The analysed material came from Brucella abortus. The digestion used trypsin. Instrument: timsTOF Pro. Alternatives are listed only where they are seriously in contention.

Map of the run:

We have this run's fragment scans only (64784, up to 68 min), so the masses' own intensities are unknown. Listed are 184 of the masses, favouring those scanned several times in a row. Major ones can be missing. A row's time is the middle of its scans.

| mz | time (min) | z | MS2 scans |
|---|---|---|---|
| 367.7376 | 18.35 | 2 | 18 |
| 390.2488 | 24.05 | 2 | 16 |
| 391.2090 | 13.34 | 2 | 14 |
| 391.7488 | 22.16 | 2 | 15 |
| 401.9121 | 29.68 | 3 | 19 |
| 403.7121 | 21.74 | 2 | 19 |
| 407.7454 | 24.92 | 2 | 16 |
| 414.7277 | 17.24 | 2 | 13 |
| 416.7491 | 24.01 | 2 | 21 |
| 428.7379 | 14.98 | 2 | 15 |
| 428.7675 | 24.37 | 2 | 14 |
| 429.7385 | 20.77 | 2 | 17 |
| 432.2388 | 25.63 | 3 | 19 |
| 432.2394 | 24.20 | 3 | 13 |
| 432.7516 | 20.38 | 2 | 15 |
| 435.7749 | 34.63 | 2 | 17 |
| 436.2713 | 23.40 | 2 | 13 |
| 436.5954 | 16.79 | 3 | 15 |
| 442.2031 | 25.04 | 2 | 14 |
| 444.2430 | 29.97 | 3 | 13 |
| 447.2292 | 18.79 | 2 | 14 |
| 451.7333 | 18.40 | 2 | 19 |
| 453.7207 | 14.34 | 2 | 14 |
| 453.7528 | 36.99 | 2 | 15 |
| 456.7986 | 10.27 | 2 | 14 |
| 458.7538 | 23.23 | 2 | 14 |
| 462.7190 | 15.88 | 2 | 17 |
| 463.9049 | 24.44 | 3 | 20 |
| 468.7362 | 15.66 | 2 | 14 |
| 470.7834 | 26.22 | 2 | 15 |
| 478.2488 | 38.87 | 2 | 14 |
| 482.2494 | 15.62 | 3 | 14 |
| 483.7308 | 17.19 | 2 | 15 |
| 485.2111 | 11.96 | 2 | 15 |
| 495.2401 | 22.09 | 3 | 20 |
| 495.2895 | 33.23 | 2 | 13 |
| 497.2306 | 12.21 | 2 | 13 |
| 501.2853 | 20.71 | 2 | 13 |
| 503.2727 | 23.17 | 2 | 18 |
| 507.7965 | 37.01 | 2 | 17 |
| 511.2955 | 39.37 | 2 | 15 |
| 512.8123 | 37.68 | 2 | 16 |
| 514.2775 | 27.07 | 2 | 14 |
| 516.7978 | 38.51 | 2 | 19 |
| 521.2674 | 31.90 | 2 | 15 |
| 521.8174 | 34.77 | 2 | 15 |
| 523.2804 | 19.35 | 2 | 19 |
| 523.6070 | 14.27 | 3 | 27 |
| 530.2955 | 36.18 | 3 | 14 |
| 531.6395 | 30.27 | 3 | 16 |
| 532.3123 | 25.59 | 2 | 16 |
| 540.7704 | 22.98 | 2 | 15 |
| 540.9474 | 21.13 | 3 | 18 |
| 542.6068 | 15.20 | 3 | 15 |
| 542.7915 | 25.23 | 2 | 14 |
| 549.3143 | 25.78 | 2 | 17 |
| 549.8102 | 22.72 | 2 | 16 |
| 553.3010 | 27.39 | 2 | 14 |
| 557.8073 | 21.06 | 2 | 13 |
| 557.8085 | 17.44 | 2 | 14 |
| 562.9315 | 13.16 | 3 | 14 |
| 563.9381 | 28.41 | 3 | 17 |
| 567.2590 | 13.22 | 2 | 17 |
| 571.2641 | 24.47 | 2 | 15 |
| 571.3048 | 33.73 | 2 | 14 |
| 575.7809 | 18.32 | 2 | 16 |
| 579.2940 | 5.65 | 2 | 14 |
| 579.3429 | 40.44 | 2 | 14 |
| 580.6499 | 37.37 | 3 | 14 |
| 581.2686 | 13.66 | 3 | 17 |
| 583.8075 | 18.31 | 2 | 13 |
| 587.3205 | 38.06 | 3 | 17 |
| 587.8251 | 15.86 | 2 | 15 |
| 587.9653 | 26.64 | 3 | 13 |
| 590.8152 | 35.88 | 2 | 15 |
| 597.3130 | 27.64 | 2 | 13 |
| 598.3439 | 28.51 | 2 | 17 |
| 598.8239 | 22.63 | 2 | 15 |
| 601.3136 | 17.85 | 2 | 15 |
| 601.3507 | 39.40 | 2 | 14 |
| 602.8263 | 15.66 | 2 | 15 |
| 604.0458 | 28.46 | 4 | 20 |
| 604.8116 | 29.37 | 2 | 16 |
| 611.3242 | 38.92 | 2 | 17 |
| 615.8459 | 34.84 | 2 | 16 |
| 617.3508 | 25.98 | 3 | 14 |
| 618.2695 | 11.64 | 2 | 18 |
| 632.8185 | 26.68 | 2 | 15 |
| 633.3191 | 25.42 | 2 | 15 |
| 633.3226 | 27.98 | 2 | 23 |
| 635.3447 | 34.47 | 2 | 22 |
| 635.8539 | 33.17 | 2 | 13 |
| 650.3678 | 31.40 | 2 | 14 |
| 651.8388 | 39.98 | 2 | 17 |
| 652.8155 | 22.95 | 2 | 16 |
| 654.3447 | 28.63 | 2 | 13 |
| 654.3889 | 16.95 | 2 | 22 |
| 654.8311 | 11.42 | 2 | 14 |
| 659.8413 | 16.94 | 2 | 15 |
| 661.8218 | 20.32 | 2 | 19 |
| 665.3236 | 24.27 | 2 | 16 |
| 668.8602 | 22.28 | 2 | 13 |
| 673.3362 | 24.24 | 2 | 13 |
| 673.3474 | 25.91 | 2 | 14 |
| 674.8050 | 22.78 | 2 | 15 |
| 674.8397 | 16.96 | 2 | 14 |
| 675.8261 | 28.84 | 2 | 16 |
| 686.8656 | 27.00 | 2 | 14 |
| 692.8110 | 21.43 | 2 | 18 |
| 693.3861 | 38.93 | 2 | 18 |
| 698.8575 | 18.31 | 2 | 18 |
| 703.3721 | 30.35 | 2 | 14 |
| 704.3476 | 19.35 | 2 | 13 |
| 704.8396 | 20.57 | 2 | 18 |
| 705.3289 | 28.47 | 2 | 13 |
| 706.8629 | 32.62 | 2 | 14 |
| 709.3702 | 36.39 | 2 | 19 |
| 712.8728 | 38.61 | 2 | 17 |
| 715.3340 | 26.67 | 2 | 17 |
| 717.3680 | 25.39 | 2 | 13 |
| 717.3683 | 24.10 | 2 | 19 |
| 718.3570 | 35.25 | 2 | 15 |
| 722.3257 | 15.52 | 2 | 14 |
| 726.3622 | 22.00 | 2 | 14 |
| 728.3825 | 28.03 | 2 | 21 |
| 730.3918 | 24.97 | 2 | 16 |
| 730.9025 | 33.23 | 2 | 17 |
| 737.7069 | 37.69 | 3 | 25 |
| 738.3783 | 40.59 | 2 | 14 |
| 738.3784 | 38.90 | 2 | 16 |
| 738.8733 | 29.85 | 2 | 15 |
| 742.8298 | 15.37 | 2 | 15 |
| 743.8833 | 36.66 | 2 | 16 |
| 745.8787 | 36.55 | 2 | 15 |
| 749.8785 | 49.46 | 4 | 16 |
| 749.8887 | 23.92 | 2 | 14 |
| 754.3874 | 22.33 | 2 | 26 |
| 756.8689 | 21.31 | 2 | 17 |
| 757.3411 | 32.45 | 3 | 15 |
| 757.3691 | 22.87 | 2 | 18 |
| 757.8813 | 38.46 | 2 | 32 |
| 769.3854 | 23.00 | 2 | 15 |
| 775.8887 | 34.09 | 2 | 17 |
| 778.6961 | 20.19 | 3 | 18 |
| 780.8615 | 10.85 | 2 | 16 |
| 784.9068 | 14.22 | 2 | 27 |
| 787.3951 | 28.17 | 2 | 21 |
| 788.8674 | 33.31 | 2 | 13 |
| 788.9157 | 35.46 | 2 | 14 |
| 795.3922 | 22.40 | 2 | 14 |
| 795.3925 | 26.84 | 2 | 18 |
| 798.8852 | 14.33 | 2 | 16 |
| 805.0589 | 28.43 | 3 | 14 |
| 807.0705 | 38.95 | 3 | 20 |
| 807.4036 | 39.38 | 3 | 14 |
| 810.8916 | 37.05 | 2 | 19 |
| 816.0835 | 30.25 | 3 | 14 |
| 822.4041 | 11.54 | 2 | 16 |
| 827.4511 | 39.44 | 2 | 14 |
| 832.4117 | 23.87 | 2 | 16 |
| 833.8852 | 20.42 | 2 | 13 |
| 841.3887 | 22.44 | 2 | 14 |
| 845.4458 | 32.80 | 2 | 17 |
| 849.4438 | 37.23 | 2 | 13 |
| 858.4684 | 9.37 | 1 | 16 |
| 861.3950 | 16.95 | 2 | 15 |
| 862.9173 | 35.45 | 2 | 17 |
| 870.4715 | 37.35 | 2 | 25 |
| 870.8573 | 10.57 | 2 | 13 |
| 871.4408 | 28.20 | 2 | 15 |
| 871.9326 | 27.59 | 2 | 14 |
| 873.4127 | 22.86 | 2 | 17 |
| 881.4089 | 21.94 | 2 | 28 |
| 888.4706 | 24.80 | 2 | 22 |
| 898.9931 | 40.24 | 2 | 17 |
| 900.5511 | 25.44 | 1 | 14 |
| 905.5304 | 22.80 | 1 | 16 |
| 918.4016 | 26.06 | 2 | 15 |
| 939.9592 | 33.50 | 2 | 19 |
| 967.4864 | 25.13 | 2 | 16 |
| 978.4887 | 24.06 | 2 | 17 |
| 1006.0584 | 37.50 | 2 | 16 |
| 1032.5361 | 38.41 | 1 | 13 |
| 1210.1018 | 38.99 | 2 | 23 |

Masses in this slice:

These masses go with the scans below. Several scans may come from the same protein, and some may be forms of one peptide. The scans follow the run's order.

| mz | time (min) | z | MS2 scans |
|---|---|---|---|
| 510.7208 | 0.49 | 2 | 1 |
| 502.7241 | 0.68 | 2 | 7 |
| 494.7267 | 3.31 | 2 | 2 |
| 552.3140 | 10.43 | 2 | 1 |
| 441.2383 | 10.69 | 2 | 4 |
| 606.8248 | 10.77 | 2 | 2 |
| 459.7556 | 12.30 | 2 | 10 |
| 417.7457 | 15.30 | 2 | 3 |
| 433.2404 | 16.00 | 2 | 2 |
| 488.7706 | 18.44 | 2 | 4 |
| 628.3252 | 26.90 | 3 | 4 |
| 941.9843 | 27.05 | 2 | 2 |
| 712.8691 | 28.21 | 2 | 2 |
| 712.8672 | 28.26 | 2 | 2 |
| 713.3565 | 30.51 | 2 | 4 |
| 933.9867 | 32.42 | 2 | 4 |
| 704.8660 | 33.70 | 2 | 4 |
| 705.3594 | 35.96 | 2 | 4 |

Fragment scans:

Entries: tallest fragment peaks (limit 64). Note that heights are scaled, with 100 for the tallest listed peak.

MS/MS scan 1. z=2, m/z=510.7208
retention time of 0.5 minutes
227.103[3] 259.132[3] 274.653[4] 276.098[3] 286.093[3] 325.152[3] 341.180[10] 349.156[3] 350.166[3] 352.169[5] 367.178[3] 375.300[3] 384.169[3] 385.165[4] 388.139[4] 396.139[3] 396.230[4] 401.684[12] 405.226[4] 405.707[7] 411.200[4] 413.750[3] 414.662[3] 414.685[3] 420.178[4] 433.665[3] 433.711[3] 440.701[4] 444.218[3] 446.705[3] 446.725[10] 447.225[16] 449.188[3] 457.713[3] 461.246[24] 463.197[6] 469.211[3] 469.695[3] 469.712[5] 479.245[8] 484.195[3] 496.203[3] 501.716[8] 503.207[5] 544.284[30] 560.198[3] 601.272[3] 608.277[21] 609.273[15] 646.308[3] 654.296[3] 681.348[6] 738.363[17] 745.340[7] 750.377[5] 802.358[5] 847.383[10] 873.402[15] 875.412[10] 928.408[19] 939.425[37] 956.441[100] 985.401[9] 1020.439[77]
Putative peptide: M[+15.9949]AGHM[+15.9949]GQTR (0.99)
From: Large ribosomal subunit protein uL3 (rplC, Q57CQ8)
Annotated peaks:
276.098 b3
401.684 y7 2+
414.662 b8-H2O 2+
444.218 y4-NH3
461.246 y4
501.716 precursor-H2O 2+
544.284 y5-CH4SO
560.198 b5
608.277 y5
738.363 y7-CH4SO
745.340 y6
802.358 y7
873.402 y8
1020.439 precursor

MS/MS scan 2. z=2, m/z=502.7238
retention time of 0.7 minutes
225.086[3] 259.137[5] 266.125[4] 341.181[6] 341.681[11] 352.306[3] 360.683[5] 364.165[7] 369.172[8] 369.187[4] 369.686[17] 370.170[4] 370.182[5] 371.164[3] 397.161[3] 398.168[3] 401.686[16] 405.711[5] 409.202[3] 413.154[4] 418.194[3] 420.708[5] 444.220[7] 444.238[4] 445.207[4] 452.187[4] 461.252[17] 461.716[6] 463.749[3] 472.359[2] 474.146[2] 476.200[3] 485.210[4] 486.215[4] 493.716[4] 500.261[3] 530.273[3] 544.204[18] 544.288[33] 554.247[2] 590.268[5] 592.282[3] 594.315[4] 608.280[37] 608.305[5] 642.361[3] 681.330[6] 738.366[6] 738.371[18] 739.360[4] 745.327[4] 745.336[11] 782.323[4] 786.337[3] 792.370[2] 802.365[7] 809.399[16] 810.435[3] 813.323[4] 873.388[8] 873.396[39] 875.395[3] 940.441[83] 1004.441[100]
Relative to scan 1, this peptide measures about 15.99 Da lighter. Shared peaks include scan 1's y4, y5, y6, y7, y7 2+ and y8. Moved by the same mass: scan 1's b5 to 544.204.
Putative peptide: MAGHM[+15.9949]GQTR (0.99)
From: Large ribosomal subunit protein uL3 (rplC, Q57CQ8)
Annotated peaks:
259.137 y2-NH3
266.125 int. AGH
364.165 y6-H2O 2+
369.172 a4
369.686 y7-CH4SO 2+
397.161 b4
401.686 y7 2+
444.220 y4-NH3
461.252 y4
493.716 precursor-H2O 2+
544.204 b5
544.288 y5-CH4SO
590.268 y5-H2O
608.280 y5
738.366 y7-CH4SO
745.336 y6
802.365 y7
809.399 y8-CH4SO
873.396 y8
1004.441 precursor

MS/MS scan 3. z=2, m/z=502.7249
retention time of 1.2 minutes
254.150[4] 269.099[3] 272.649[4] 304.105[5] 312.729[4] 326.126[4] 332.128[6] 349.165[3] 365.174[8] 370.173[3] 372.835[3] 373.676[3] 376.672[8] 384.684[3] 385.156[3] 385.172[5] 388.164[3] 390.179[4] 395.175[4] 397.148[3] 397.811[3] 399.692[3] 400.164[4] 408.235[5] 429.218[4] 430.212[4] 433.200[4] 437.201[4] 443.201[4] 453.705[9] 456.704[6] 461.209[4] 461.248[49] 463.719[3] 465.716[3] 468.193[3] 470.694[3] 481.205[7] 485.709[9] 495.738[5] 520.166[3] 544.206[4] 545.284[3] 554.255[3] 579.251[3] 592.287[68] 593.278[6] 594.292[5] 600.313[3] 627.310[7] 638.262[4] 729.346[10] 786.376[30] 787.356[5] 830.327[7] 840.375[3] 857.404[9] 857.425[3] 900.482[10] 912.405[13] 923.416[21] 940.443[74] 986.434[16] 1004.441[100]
Compared with scan 1, the neutral mass is about 15.99 Da lighter. The peaks in common include scan 1's y4. Shifted by that mass: scan 1's b5 to 544.206, y5 to 592.287, y6 to 729.346, y7 to 786.376, y8 to 857.404.
Putative peptide: M[+15.9949]AGHMGQTR (0.99)
From: Large ribosomal subunit protein uL3 (rplC, Q57CQ8)
Annotated peaks:
326.126 int. GHM
365.174 y6 2+
384.684 y7-H2O 2+
385.172 y7-NH3 2+
461.248 y4
544.206 b5
592.287 y5
729.346 y6
786.376 y7
830.327 b8
840.375 y8-NH3
857.404 y8
1004.441 precursor

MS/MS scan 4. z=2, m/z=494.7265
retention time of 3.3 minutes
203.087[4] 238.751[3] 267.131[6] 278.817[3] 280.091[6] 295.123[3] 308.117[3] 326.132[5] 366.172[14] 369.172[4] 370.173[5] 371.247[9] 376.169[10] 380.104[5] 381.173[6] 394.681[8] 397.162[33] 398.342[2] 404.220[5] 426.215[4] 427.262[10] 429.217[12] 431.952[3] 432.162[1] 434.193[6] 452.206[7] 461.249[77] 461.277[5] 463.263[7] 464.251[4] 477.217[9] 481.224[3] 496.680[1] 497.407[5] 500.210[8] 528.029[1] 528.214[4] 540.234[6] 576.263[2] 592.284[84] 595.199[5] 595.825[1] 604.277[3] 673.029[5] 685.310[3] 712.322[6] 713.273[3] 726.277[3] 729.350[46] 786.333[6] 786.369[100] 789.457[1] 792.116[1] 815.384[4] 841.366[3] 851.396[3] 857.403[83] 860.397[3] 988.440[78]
Against scan 2, this peptide measures about 15.99 Da lighter. Recurring here: that scan's b4 and y4. Shifted by that mass: that scan's b5 to 528.214, y5 to 592.284, y6 to 729.350, y7 to 786.369, y8 to 857.403.
Putative peptide: MAGHMGQTR (0.99)
From: Large ribosomal subunit protein uL3 (rplC, Q57CQ8)
Annotated peaks:
203.087 b2
369.172 a4
397.162 b4
404.220 y3
461.249 y4
500.210 a5
528.214 b5
592.284 y5
712.322 y6-NH3
713.273 b7
729.350 y6
786.369 y7
857.403 y8
988.440 precursor

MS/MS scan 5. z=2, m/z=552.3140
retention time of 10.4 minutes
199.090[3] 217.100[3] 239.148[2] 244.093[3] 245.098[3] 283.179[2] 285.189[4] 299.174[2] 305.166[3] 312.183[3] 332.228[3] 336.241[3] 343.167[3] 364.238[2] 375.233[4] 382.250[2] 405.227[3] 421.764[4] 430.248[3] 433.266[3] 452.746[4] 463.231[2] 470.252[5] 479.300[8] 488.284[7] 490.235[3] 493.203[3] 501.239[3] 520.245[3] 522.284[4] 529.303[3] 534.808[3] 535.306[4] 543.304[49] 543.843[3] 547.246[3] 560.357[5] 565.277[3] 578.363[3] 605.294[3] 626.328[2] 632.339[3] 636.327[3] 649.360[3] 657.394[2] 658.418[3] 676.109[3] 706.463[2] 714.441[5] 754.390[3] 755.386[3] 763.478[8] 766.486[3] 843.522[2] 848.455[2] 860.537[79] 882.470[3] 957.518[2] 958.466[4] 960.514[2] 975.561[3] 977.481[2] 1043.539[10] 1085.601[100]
Putative peptide: QDPGKVFKGK (0.99)
From: Large ribosomal subunit protein uL3 (rplC, Q57CQ8)
Annotated peaks:
244.093 b2
283.179 int. PGK
332.228 y3
382.250 y7 2+
470.252 b9-H2O 2+
479.300 y4
488.284 y9 2+
543.304 precursor-H2O 2+
578.363 y5
706.463 y6
754.390 b7-H2O
763.478 y7
843.522 y8-NH3
860.537 y8
882.470 b8-H2O
957.518 b9
975.561 y9

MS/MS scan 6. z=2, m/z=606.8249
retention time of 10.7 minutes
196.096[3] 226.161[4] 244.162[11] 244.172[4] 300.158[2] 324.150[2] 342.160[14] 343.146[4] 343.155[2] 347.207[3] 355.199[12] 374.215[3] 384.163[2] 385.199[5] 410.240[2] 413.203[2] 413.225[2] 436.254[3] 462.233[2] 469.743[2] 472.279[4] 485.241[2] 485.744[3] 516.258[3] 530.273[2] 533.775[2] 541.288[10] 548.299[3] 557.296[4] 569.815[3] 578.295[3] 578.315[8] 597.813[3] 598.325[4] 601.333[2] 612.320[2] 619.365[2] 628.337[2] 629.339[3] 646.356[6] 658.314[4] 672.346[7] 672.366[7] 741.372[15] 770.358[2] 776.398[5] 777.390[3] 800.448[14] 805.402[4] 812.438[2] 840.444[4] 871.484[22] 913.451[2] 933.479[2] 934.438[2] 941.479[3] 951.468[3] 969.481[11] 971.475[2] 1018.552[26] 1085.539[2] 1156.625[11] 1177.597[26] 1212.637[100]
Putative peptide: GHFAKAEVEPK (0.99)
From: Large ribosomal subunit protein uL3 (rplC, Q57CQ8)
Annotated peaks:
244.162 y2
300.158 int. AEV
324.150 b3-H2O
342.160 b3
347.207 int. FAK
355.199 y3-H2O
436.254 y8 2+
472.279 y4
485.241 b9 2+
533.775 b10 2+
541.288 b5
578.315 y10 2+
597.813 precursor-H2O 2+
612.320 b6
672.366 y6
741.372 b7
800.448 y7
840.444 b8
871.484 y8
951.468 b9-H2O
969.481 b9
1018.552 y9
1212.637 precursor

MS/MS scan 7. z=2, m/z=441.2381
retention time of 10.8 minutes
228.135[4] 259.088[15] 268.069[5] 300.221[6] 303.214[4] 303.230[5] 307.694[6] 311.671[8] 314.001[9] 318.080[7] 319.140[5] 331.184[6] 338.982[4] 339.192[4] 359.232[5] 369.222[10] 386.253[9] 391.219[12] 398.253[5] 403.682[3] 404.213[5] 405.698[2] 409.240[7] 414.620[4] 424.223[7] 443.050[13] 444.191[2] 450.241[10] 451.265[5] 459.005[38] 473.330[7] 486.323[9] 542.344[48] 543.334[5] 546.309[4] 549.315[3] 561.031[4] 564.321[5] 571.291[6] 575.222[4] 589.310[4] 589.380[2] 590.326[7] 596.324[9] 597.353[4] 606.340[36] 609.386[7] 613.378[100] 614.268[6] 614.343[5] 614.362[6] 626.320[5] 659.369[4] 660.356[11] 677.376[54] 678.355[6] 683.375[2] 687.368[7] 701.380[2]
Putative peptide: GFAGVM[+15.9949]KR (0.99)
From: Large ribosomal subunit protein uL3 (rplC, Q57CQ8)
Annotated peaks:
228.135 int. AGV
303.214 y2
339.192 y6 2+
386.253 y3-CH4SO
404.213 y7-NH3 2+
409.240 precursor-CH4SO 2+
542.344 y5-CH4SO
549.315 y4
589.310 y5-NH3
606.340 y5
613.378 y6-CH4SO
660.356 y6-NH3
677.376 y6

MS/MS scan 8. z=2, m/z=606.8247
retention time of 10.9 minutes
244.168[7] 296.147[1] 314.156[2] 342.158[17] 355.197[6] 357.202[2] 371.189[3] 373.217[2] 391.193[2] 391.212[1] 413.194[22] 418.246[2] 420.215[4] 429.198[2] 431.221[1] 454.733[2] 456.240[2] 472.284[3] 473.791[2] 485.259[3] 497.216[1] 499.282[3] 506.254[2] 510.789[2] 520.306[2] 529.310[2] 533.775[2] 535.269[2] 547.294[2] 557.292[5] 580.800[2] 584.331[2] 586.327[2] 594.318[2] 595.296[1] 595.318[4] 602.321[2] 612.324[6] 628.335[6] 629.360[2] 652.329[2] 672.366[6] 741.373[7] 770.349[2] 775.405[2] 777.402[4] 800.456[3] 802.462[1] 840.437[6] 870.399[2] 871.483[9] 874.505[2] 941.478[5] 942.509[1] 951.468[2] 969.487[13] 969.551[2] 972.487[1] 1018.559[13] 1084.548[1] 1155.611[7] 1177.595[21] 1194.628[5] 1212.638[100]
Same precursor as scan 6 and at about the same time. Recurring here: scan 6's b9, b10 2+, y2, y4, y6, y7, y8 and y9.
Putative peptide: GHFAKAEVEPK (0.99)
From: Large ribosomal subunit protein uL3 (rplC, Q57CQ8)
Annotated peaks:
244.168 y2
314.156 a3
342.158 b3
355.197 y3-H2O
371.189 b7 2+
413.194 b4
418.246 int. FAKA
429.198 int. AEVE
472.284 y4
533.775 b10 2+
584.331 a6
594.318 b6-H2O
595.296 b6-NH3
612.324 b6
672.366 y6
741.373 b7
800.456 y7
840.437 b8
871.483 y8
951.468 b9-H2O
969.487 b9
1018.559 y9
1155.611 y10
1212.638 precursor

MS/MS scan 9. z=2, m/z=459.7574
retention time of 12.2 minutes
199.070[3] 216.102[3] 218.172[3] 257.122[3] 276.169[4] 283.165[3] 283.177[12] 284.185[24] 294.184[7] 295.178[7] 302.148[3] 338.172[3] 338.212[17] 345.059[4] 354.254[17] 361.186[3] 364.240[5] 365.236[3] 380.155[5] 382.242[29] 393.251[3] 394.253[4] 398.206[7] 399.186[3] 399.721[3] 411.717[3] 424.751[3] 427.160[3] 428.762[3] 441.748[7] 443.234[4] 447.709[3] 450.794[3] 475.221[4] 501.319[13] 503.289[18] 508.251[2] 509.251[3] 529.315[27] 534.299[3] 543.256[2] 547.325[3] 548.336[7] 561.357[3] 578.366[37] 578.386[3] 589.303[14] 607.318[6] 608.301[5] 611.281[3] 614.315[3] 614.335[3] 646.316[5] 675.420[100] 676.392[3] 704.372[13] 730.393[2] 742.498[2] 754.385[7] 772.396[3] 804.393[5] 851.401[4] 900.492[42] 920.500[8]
Against scan 5, the neutral mass is about 185.11 Da lighter. Moved by the same mass: scan 5's b9 to 772.396 (b7 here), y4 to 294.184 (y2 here), y5 to 393.251 (y3 here), y7 to 578.366 (y5 here), y8 to 675.420 (y6 here).
Putative peptide: QDPGKVFK (0.99)
From: Large ribosomal subunit protein uL3 (rplC, Q57CQ8)
Annotated peaks:
276.169 y2-H2O
283.177 int. PGK
294.184 y2
338.212 y6 2+
380.155 b4-H2O
382.242 int. PGKV
393.251 y3
398.206 int. DPGK
508.251 b5-H2O
529.315 int. PGKVF
578.366 y5
607.318 b6-H2O
608.301 b6-NH3
675.420 y6
754.385 b7-H2O
772.396 b7

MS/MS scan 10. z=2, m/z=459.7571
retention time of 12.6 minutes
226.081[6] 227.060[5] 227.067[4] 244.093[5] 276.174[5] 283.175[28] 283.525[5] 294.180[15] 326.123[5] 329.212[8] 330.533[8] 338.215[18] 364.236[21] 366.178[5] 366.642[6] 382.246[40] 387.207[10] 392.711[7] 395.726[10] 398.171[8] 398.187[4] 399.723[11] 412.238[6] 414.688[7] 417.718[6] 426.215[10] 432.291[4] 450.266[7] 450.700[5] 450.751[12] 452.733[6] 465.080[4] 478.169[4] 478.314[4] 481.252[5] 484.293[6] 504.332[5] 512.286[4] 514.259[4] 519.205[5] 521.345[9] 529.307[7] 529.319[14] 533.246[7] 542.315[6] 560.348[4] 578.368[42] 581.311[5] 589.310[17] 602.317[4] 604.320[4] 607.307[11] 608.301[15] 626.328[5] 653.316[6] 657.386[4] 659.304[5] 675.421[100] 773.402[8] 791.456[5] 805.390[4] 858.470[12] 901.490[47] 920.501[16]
The same precursor as scan 9 and at about the same time. Shared peaks include that scan's y2, y5, y6 and y6 2+.
Putative peptide: QDPGKVFK (0.99)
From: Large ribosomal subunit protein uL3 (rplC, Q57CQ8)
Annotated peaks:
226.081 b2-H2O
227.067 b2-NH3
244.093 b2
283.175 int. PGK
294.180 y2
338.215 y6 2+
382.246 int. PGKV
387.207 y7-NH3 2+
395.726 y7 2+
398.171 b4
450.751 precursor-H2O 2+
521.345 y4
578.368 y5
608.301 b6-NH3
675.421 y6

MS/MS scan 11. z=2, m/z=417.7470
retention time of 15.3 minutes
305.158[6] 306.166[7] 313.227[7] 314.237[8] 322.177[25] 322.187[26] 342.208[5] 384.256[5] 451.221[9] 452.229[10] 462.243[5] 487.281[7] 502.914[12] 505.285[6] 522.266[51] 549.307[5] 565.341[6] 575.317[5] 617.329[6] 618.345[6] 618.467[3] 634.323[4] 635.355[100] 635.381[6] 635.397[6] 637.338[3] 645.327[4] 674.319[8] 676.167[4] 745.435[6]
Putative peptide: AKLAEFR (0.99)
From: Large ribosomal subunit protein uL3 (rplC, Q57CQ8)
Annotated peaks:
305.158 y2-NH3
313.227 b3
322.177 b6-NH3 2+
322.187 y2
384.256 b4
451.221 y3
522.266 y4
617.329 y5-H2O
635.355 y5
745.435 y6-H2O

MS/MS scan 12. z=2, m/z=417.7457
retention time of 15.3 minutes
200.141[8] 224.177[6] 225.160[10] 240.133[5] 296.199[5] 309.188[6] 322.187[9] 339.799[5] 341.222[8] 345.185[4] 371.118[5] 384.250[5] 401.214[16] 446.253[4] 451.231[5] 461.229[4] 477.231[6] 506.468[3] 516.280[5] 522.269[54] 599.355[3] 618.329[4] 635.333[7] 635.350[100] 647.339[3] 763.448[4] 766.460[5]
The same precursor as scan 11 and at about the same time. The peaks in common include that scan's y2, y3, y4 and y5.
Putative peptide: AKLAEFR (0.99)
From: Large ribosomal subunit protein uL3 (rplC, Q57CQ8)
Annotated peaks:
200.141 b2
296.199 b3-NH3
322.187 y2
451.231 y3
522.269 y4
618.329 y5-NH3
635.350 y5
763.448 y6

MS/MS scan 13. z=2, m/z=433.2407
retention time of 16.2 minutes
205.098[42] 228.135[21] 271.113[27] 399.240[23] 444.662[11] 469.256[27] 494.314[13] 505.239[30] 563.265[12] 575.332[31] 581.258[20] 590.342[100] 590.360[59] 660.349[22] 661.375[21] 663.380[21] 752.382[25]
Putative peptide: GFAGVMKR (0.90)
From: Large ribosomal subunit protein uL3 (rplC, Q57CQ8)
Annotated peaks:
205.098 b2
228.135 int. AGV
563.265 b6
590.342 y5
661.375 y6

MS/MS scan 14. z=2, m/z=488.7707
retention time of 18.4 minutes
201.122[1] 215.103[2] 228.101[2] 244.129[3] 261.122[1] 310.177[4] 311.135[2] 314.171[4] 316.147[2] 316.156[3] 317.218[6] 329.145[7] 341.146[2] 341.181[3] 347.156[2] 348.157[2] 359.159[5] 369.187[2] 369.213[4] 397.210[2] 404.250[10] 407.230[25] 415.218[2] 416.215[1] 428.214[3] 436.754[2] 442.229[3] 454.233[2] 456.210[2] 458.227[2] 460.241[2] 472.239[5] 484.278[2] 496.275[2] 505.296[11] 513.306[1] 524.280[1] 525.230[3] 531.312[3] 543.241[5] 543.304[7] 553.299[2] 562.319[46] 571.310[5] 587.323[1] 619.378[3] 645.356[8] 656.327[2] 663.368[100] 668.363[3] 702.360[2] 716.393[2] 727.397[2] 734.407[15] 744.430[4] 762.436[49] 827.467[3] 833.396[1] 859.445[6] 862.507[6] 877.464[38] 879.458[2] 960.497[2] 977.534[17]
Putative peptide: VDVTGTSIGK (0.99)
From: Large ribosomal subunit protein uL3 (rplC, Q57CQ8)
Annotated peaks:
201.122 int. VT
215.103 b2
314.171 b3
316.147 int. DVT
317.218 y3
347.156 int. TGTS
397.210 b4-H2O
404.250 y4
415.218 b4
454.233 b5-H2O
472.239 b5
505.296 y5
562.319 y6
645.356 y7-H2O
663.368 y7
744.430 y8-H2O
762.436 y8
859.445 y9-H2O
877.464 y9
Looks chimeric with: DKDLVPYK (2+), giving b2 244.129, y2 310.177, y3 407.230, b5 571.310, y5 619.378, b6 668.363, y6 734.407, y7 862.507

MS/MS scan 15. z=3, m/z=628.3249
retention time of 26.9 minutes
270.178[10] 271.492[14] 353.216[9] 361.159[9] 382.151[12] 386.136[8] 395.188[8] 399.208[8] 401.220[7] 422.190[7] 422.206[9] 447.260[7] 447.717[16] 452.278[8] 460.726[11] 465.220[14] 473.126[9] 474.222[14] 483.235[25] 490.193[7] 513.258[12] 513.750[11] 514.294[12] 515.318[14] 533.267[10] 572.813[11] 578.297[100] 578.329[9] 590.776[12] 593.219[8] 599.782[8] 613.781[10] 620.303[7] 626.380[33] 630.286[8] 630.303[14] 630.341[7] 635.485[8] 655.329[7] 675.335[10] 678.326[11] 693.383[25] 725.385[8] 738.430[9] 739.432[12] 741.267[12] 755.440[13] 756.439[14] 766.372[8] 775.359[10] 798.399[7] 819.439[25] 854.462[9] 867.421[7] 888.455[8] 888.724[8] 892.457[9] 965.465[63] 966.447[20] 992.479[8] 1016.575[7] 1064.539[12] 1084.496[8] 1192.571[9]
Putative peptide: TVEKN[+0.9840]GYTAVQLGVGM[+15.9949]AK (0.70)
From: Large ribosomal subunit protein uL3 (rplC, Q57CQ8), if the peptide is right
Annotated peaks:
422.206 y4
447.717 b8 2+
474.222 b9-H2O 2+
483.235 b9 2+
578.297 y6
630.303 b6
755.440 y8-CH4SO
775.359 b7-H2O
819.439 y8
965.465 b9
1064.539 b10
1192.571 b11

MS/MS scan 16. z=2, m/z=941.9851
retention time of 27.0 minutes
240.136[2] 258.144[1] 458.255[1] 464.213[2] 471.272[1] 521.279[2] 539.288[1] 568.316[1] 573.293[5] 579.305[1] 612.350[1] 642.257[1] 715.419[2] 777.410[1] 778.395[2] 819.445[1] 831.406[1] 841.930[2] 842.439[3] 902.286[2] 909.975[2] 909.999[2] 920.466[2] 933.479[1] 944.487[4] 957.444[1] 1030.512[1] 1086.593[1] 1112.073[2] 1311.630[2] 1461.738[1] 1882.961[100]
Putative peptide: TVEKN[+0.9840]GYTAVQLGVGM[+15.9949]AK (0.90)
From: Large ribosomal subunit protein uL3 (rplC, Q57CQ8)
Annotated peaks:
521.279 y5
573.293 b5
777.410 y15 2+
819.445 y8
841.930 y16 2+
842.439 y16 2+ isotope
933.479 precursor-NH3 2+
1882.961 precursor

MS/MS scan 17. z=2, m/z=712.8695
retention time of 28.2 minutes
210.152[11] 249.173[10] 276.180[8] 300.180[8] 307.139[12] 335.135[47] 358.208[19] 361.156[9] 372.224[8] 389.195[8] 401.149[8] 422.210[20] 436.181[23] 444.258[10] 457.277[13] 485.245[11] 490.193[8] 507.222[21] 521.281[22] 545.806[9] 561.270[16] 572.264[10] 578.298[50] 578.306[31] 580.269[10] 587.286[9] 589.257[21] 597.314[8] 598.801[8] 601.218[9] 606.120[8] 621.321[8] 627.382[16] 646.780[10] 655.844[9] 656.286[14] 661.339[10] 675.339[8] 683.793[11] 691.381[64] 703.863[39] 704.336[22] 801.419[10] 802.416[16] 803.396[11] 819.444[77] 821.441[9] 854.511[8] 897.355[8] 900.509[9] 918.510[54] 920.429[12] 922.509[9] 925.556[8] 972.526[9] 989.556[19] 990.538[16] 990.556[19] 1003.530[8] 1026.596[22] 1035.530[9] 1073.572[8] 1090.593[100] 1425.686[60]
Putative peptide: NGYTAVQLGVGM[+15.9949]AK (0.90)
From: Large ribosomal subunit protein uL3 (rplC, Q57CQ8)
Annotated peaks:
307.139 a3
335.135 b3
358.208 y4-CH4SO
361.156 int. GVGM[+15.9949]
422.210 y4
436.181 b4
457.277 y5-CH4SO
490.193 b5-NH3
507.222 b5
521.281 y5
545.806 y11 2+
561.270 y6-NH3
578.298 y6
589.257 b6-NH3
627.382 y7-CH4SO
655.844 y13 2+
691.381 y7
703.863 precursor-H2O 2+
802.416 y8-NH3
819.444 y8
854.511 y9-CH4SO
918.510 y9
925.556 y10-CH4SO
972.526 y10-NH3
989.556 y10
990.556 y10 isotope
1003.530 b10
1026.596 y11-CH4SO
1073.572 y11-NH3
1090.593 y11

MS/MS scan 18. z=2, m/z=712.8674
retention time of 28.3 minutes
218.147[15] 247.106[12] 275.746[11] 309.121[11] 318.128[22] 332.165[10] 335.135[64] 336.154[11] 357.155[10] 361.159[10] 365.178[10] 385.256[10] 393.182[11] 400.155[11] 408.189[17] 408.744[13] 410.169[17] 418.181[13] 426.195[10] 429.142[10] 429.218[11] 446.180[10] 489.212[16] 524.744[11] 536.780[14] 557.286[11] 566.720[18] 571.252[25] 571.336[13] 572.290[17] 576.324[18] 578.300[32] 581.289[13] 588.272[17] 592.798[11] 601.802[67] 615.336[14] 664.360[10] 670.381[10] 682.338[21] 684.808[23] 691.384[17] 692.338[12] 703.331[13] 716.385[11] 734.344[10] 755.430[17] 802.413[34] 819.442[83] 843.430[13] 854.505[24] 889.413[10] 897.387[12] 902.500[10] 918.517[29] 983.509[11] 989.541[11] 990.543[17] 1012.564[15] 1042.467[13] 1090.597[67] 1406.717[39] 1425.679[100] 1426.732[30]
Same precursor as scan 17 and at about the same time. The peaks in common include scan 17's b3, y6, y7, y8, y9, y10 and y11.
Putative peptide: NGYTAVQLGVGM[+15.9949]AK (0.99)
From: Large ribosomal subunit protein uL3 (rplC, Q57CQ8)
Annotated peaks:
218.147 y2
335.135 b3
336.154 int. YTA
365.178 y3
489.212 b5-H2O
578.300 y6
588.272 b6-H2O
691.384 y7
734.344 b7
802.413 y8-NH3
819.442 y8
918.517 y9
989.541 y10
1090.597 y11

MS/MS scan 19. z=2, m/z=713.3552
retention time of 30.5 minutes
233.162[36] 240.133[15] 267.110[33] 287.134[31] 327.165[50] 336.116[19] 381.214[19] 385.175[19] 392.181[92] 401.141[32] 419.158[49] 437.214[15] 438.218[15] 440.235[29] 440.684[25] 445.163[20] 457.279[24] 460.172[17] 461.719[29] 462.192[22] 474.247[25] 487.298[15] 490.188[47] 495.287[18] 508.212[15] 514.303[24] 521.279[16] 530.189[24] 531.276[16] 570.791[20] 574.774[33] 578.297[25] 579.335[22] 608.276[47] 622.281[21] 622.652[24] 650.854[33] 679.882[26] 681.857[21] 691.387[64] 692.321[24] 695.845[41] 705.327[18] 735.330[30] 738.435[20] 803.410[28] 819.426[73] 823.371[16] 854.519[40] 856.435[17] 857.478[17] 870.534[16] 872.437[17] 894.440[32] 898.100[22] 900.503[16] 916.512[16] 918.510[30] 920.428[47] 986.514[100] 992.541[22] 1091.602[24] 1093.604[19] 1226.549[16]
Compared with scan 17, this peptide measures about 0.97 Da heavier. Recurring here: that scan's y5, y6, y7, y8 and y9.
Putative peptide: N[+0.9840]GYTAVQLGVGM[+15.9949]AK (0.75)
From: Large ribosomal subunit protein uL3 (rplC, Q57CQ8), if the peptide is right
Annotated peaks:
336.116 b3
419.158 b4-H2O
457.279 y5-CH4SO
490.188 b5-H2O
508.212 b5
514.303 y6-CH4SO
521.279 y5
578.297 y6
691.387 y7
735.330 b7
819.426 y8
918.510 y9

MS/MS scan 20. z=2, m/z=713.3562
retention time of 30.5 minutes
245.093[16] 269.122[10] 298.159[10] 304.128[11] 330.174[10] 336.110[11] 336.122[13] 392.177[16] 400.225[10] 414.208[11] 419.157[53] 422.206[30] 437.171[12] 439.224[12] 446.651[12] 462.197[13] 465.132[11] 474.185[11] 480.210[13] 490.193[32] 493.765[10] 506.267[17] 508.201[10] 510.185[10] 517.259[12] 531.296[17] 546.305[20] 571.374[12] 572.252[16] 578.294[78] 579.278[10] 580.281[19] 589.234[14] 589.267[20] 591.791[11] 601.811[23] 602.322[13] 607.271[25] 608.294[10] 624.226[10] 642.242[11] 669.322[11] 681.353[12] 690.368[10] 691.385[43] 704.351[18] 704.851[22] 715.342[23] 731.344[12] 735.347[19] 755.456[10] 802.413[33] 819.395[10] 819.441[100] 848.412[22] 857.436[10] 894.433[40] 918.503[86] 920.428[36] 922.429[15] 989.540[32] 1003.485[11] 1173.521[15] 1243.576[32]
Compared with scan 17, this peptide measures about 0.97 Da heavier. Shared peaks include that scan's y4, y6, y7, y8, y9 and y10. Shifted by that mass: that scan's b5 to 508.201.
Putative peptide: N[+0.9840]GYTAVQLGVGM[+15.9949]AK (0.99)
From: Large ribosomal subunit protein uL3 (rplC, Q57CQ8)
Annotated peaks:
336.122 b3
419.157 b4-H2O
422.206 y4
437.171 b4
480.210 a5
490.193 b5-H2O
508.201 b5
578.294 y6
579.278 a6
589.267 b6-H2O
607.271 b6
681.353 precursor-CH4SO 2+
691.385 y7
704.351 precursor-H2O 2+
704.851 precursor-NH3 2+
802.413 y8-NH3
819.441 y8
848.412 b8
918.503 y9
989.540 y10

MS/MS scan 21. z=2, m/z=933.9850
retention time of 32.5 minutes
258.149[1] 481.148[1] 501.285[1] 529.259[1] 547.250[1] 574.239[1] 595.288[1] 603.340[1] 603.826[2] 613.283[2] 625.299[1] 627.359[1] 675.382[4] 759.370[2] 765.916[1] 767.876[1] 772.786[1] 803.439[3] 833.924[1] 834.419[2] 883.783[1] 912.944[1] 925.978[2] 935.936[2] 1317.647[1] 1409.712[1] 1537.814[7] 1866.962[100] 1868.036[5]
Putative peptide: TVEKN[+0.9840]GYTAVQLGVGMAK (0.80)
From: Large ribosomal subunit protein uL3 (rplC, Q57CQ8), if the peptide is right
Annotated peaks:
613.283 b6-NH3
675.382 y7
803.439 y8
833.924 y16 2+
834.419 y16 2+ isotope
1409.712 y14
1537.814 y15
1866.962 precursor

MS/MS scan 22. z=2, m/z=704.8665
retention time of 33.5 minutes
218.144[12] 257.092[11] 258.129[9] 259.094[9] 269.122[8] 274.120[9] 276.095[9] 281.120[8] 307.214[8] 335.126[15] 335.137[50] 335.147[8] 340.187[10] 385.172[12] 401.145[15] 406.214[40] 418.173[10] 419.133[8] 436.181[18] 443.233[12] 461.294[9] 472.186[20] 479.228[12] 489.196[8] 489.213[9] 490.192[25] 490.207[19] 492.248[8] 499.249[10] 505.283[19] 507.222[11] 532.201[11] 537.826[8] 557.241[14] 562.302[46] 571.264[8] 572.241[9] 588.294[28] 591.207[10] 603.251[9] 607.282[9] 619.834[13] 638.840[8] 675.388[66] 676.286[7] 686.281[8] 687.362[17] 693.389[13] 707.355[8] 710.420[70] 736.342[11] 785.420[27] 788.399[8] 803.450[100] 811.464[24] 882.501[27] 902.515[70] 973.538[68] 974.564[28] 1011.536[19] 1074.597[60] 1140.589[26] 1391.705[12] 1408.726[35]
Relative to scan 18, the neutral mass is about 16.00 Da lighter. Shared peaks include scan 18's b3. Shifted by that mass: scan 18's y6 to 562.302, y7 to 675.388, y8 to 803.450, y9 to 902.515, y10 to 973.538.
Putative peptide: NGYTAVQLGVGMAK (0.99)
From: Large ribosomal subunit protein uL3 (rplC, Q57CQ8)
Annotated peaks:
335.137 b3
406.214 y4
418.173 b4-H2O
436.181 b4
479.228 a5
489.213 b5-H2O
490.192 b5-NH3
505.283 y5
507.222 b5
562.302 y6
638.840 y13-H2O 2+
675.388 y7
803.450 y8
902.515 y9
973.538 y10
1074.597 y11
1408.726 precursor

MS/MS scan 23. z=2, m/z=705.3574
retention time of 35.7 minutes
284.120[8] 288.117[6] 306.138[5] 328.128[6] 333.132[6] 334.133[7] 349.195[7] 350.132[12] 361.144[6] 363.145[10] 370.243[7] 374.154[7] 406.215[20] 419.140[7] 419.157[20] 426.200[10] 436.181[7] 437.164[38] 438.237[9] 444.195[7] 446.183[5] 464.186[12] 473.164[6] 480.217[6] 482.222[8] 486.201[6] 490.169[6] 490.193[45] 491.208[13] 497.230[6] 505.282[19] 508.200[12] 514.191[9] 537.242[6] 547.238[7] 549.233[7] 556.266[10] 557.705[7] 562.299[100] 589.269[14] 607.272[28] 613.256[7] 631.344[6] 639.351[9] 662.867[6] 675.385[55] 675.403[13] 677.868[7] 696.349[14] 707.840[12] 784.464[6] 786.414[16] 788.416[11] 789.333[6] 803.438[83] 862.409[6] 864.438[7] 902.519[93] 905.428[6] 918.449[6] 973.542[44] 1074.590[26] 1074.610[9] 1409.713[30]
Against scan 22, the neutral mass is about 0.98 Da heavier. Recurring here: that scan's y4, y5, y6, y7, y8, y9, y10 and y11. Shifted by that mass: that scan's b4 to 437.164, b5 to 508.200.
Putative peptide: N[+0.9840]GYTAVQLGVGMAK (0.99)
From: Large ribosomal subunit protein uL3 (rplC, Q57CQ8)
Annotated peaks:
349.195 y3
406.215 y4
419.157 b4-H2O
437.164 b4
490.193 b5-H2O
505.282 y5
508.200 b5
562.299 y6
589.269 b6-H2O
607.272 b6
675.385 y7
696.349 precursor-H2O 2+
786.414 y8-NH3
803.438 y8
902.519 y9
905.428 b9
973.542 y10
1074.590 y11

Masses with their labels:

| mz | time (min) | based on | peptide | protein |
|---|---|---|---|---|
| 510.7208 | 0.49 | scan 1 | M[+15.9949]AGHM[+15.9949]GQTR | rplC |
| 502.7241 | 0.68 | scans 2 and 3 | MAGHM[+15.9949]GQTR | rplC |
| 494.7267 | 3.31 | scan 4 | MAGHMGQTR | rplC |
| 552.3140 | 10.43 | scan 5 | QDPGKVFKGK | rplC |
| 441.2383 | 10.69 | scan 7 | GFAGVM[+15.9949]KR | rplC |
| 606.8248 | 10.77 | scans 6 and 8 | GHFAKAEVEPK | rplC |
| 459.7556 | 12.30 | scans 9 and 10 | QDPGKVFK | rplC |
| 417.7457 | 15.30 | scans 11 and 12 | AKLAEFR | rplC |
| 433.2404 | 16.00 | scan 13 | GFAGVMKR | rplC |
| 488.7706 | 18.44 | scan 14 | VDVTGTSIGK | rplC |
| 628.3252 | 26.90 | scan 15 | TVEKN[+0.9840]GYTAVQLGVGM[+15.9949]AK (uncertain) | rplC, if the peptide is right |
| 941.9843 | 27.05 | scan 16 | TVEKN[+0.9840]GYTAVQLGVGM[+15.9949]AK | rplC |
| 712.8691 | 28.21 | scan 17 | NGYTAVQLGVGM[+15.9949]AK | rplC |
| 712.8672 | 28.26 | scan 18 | NGYTAVQLGVGM[+15.9949]AK | rplC |
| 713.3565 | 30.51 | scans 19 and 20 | N[+0.9840]GYTAVQLGVGM[+15.9949]AK | rplC |
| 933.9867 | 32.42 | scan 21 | TVEKN[+0.9840]GYTAVQLGVGMAK (uncertain) | rplC, if the peptide is right |
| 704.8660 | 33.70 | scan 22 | NGYTAVQLGVGMAK | rplC |
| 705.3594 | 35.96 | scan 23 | N[+0.9840]GYTAVQLGVGMAK | rplC |

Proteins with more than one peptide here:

- Scans 1, 2, 3, 4, 5, 6, 7, 8, 9, 10, 11, 12, 13, 14, 16, 17, 18, 20, 22 and 23: 9 peptides of Large ribosomal subunit protein uL3 (rplC, Q57CQ8). These scans cover residues 40-57, 67-84, 108-125, 151-160 and 162-170 of its 237 residues. Scans 15, 19 and 21 may belong here too.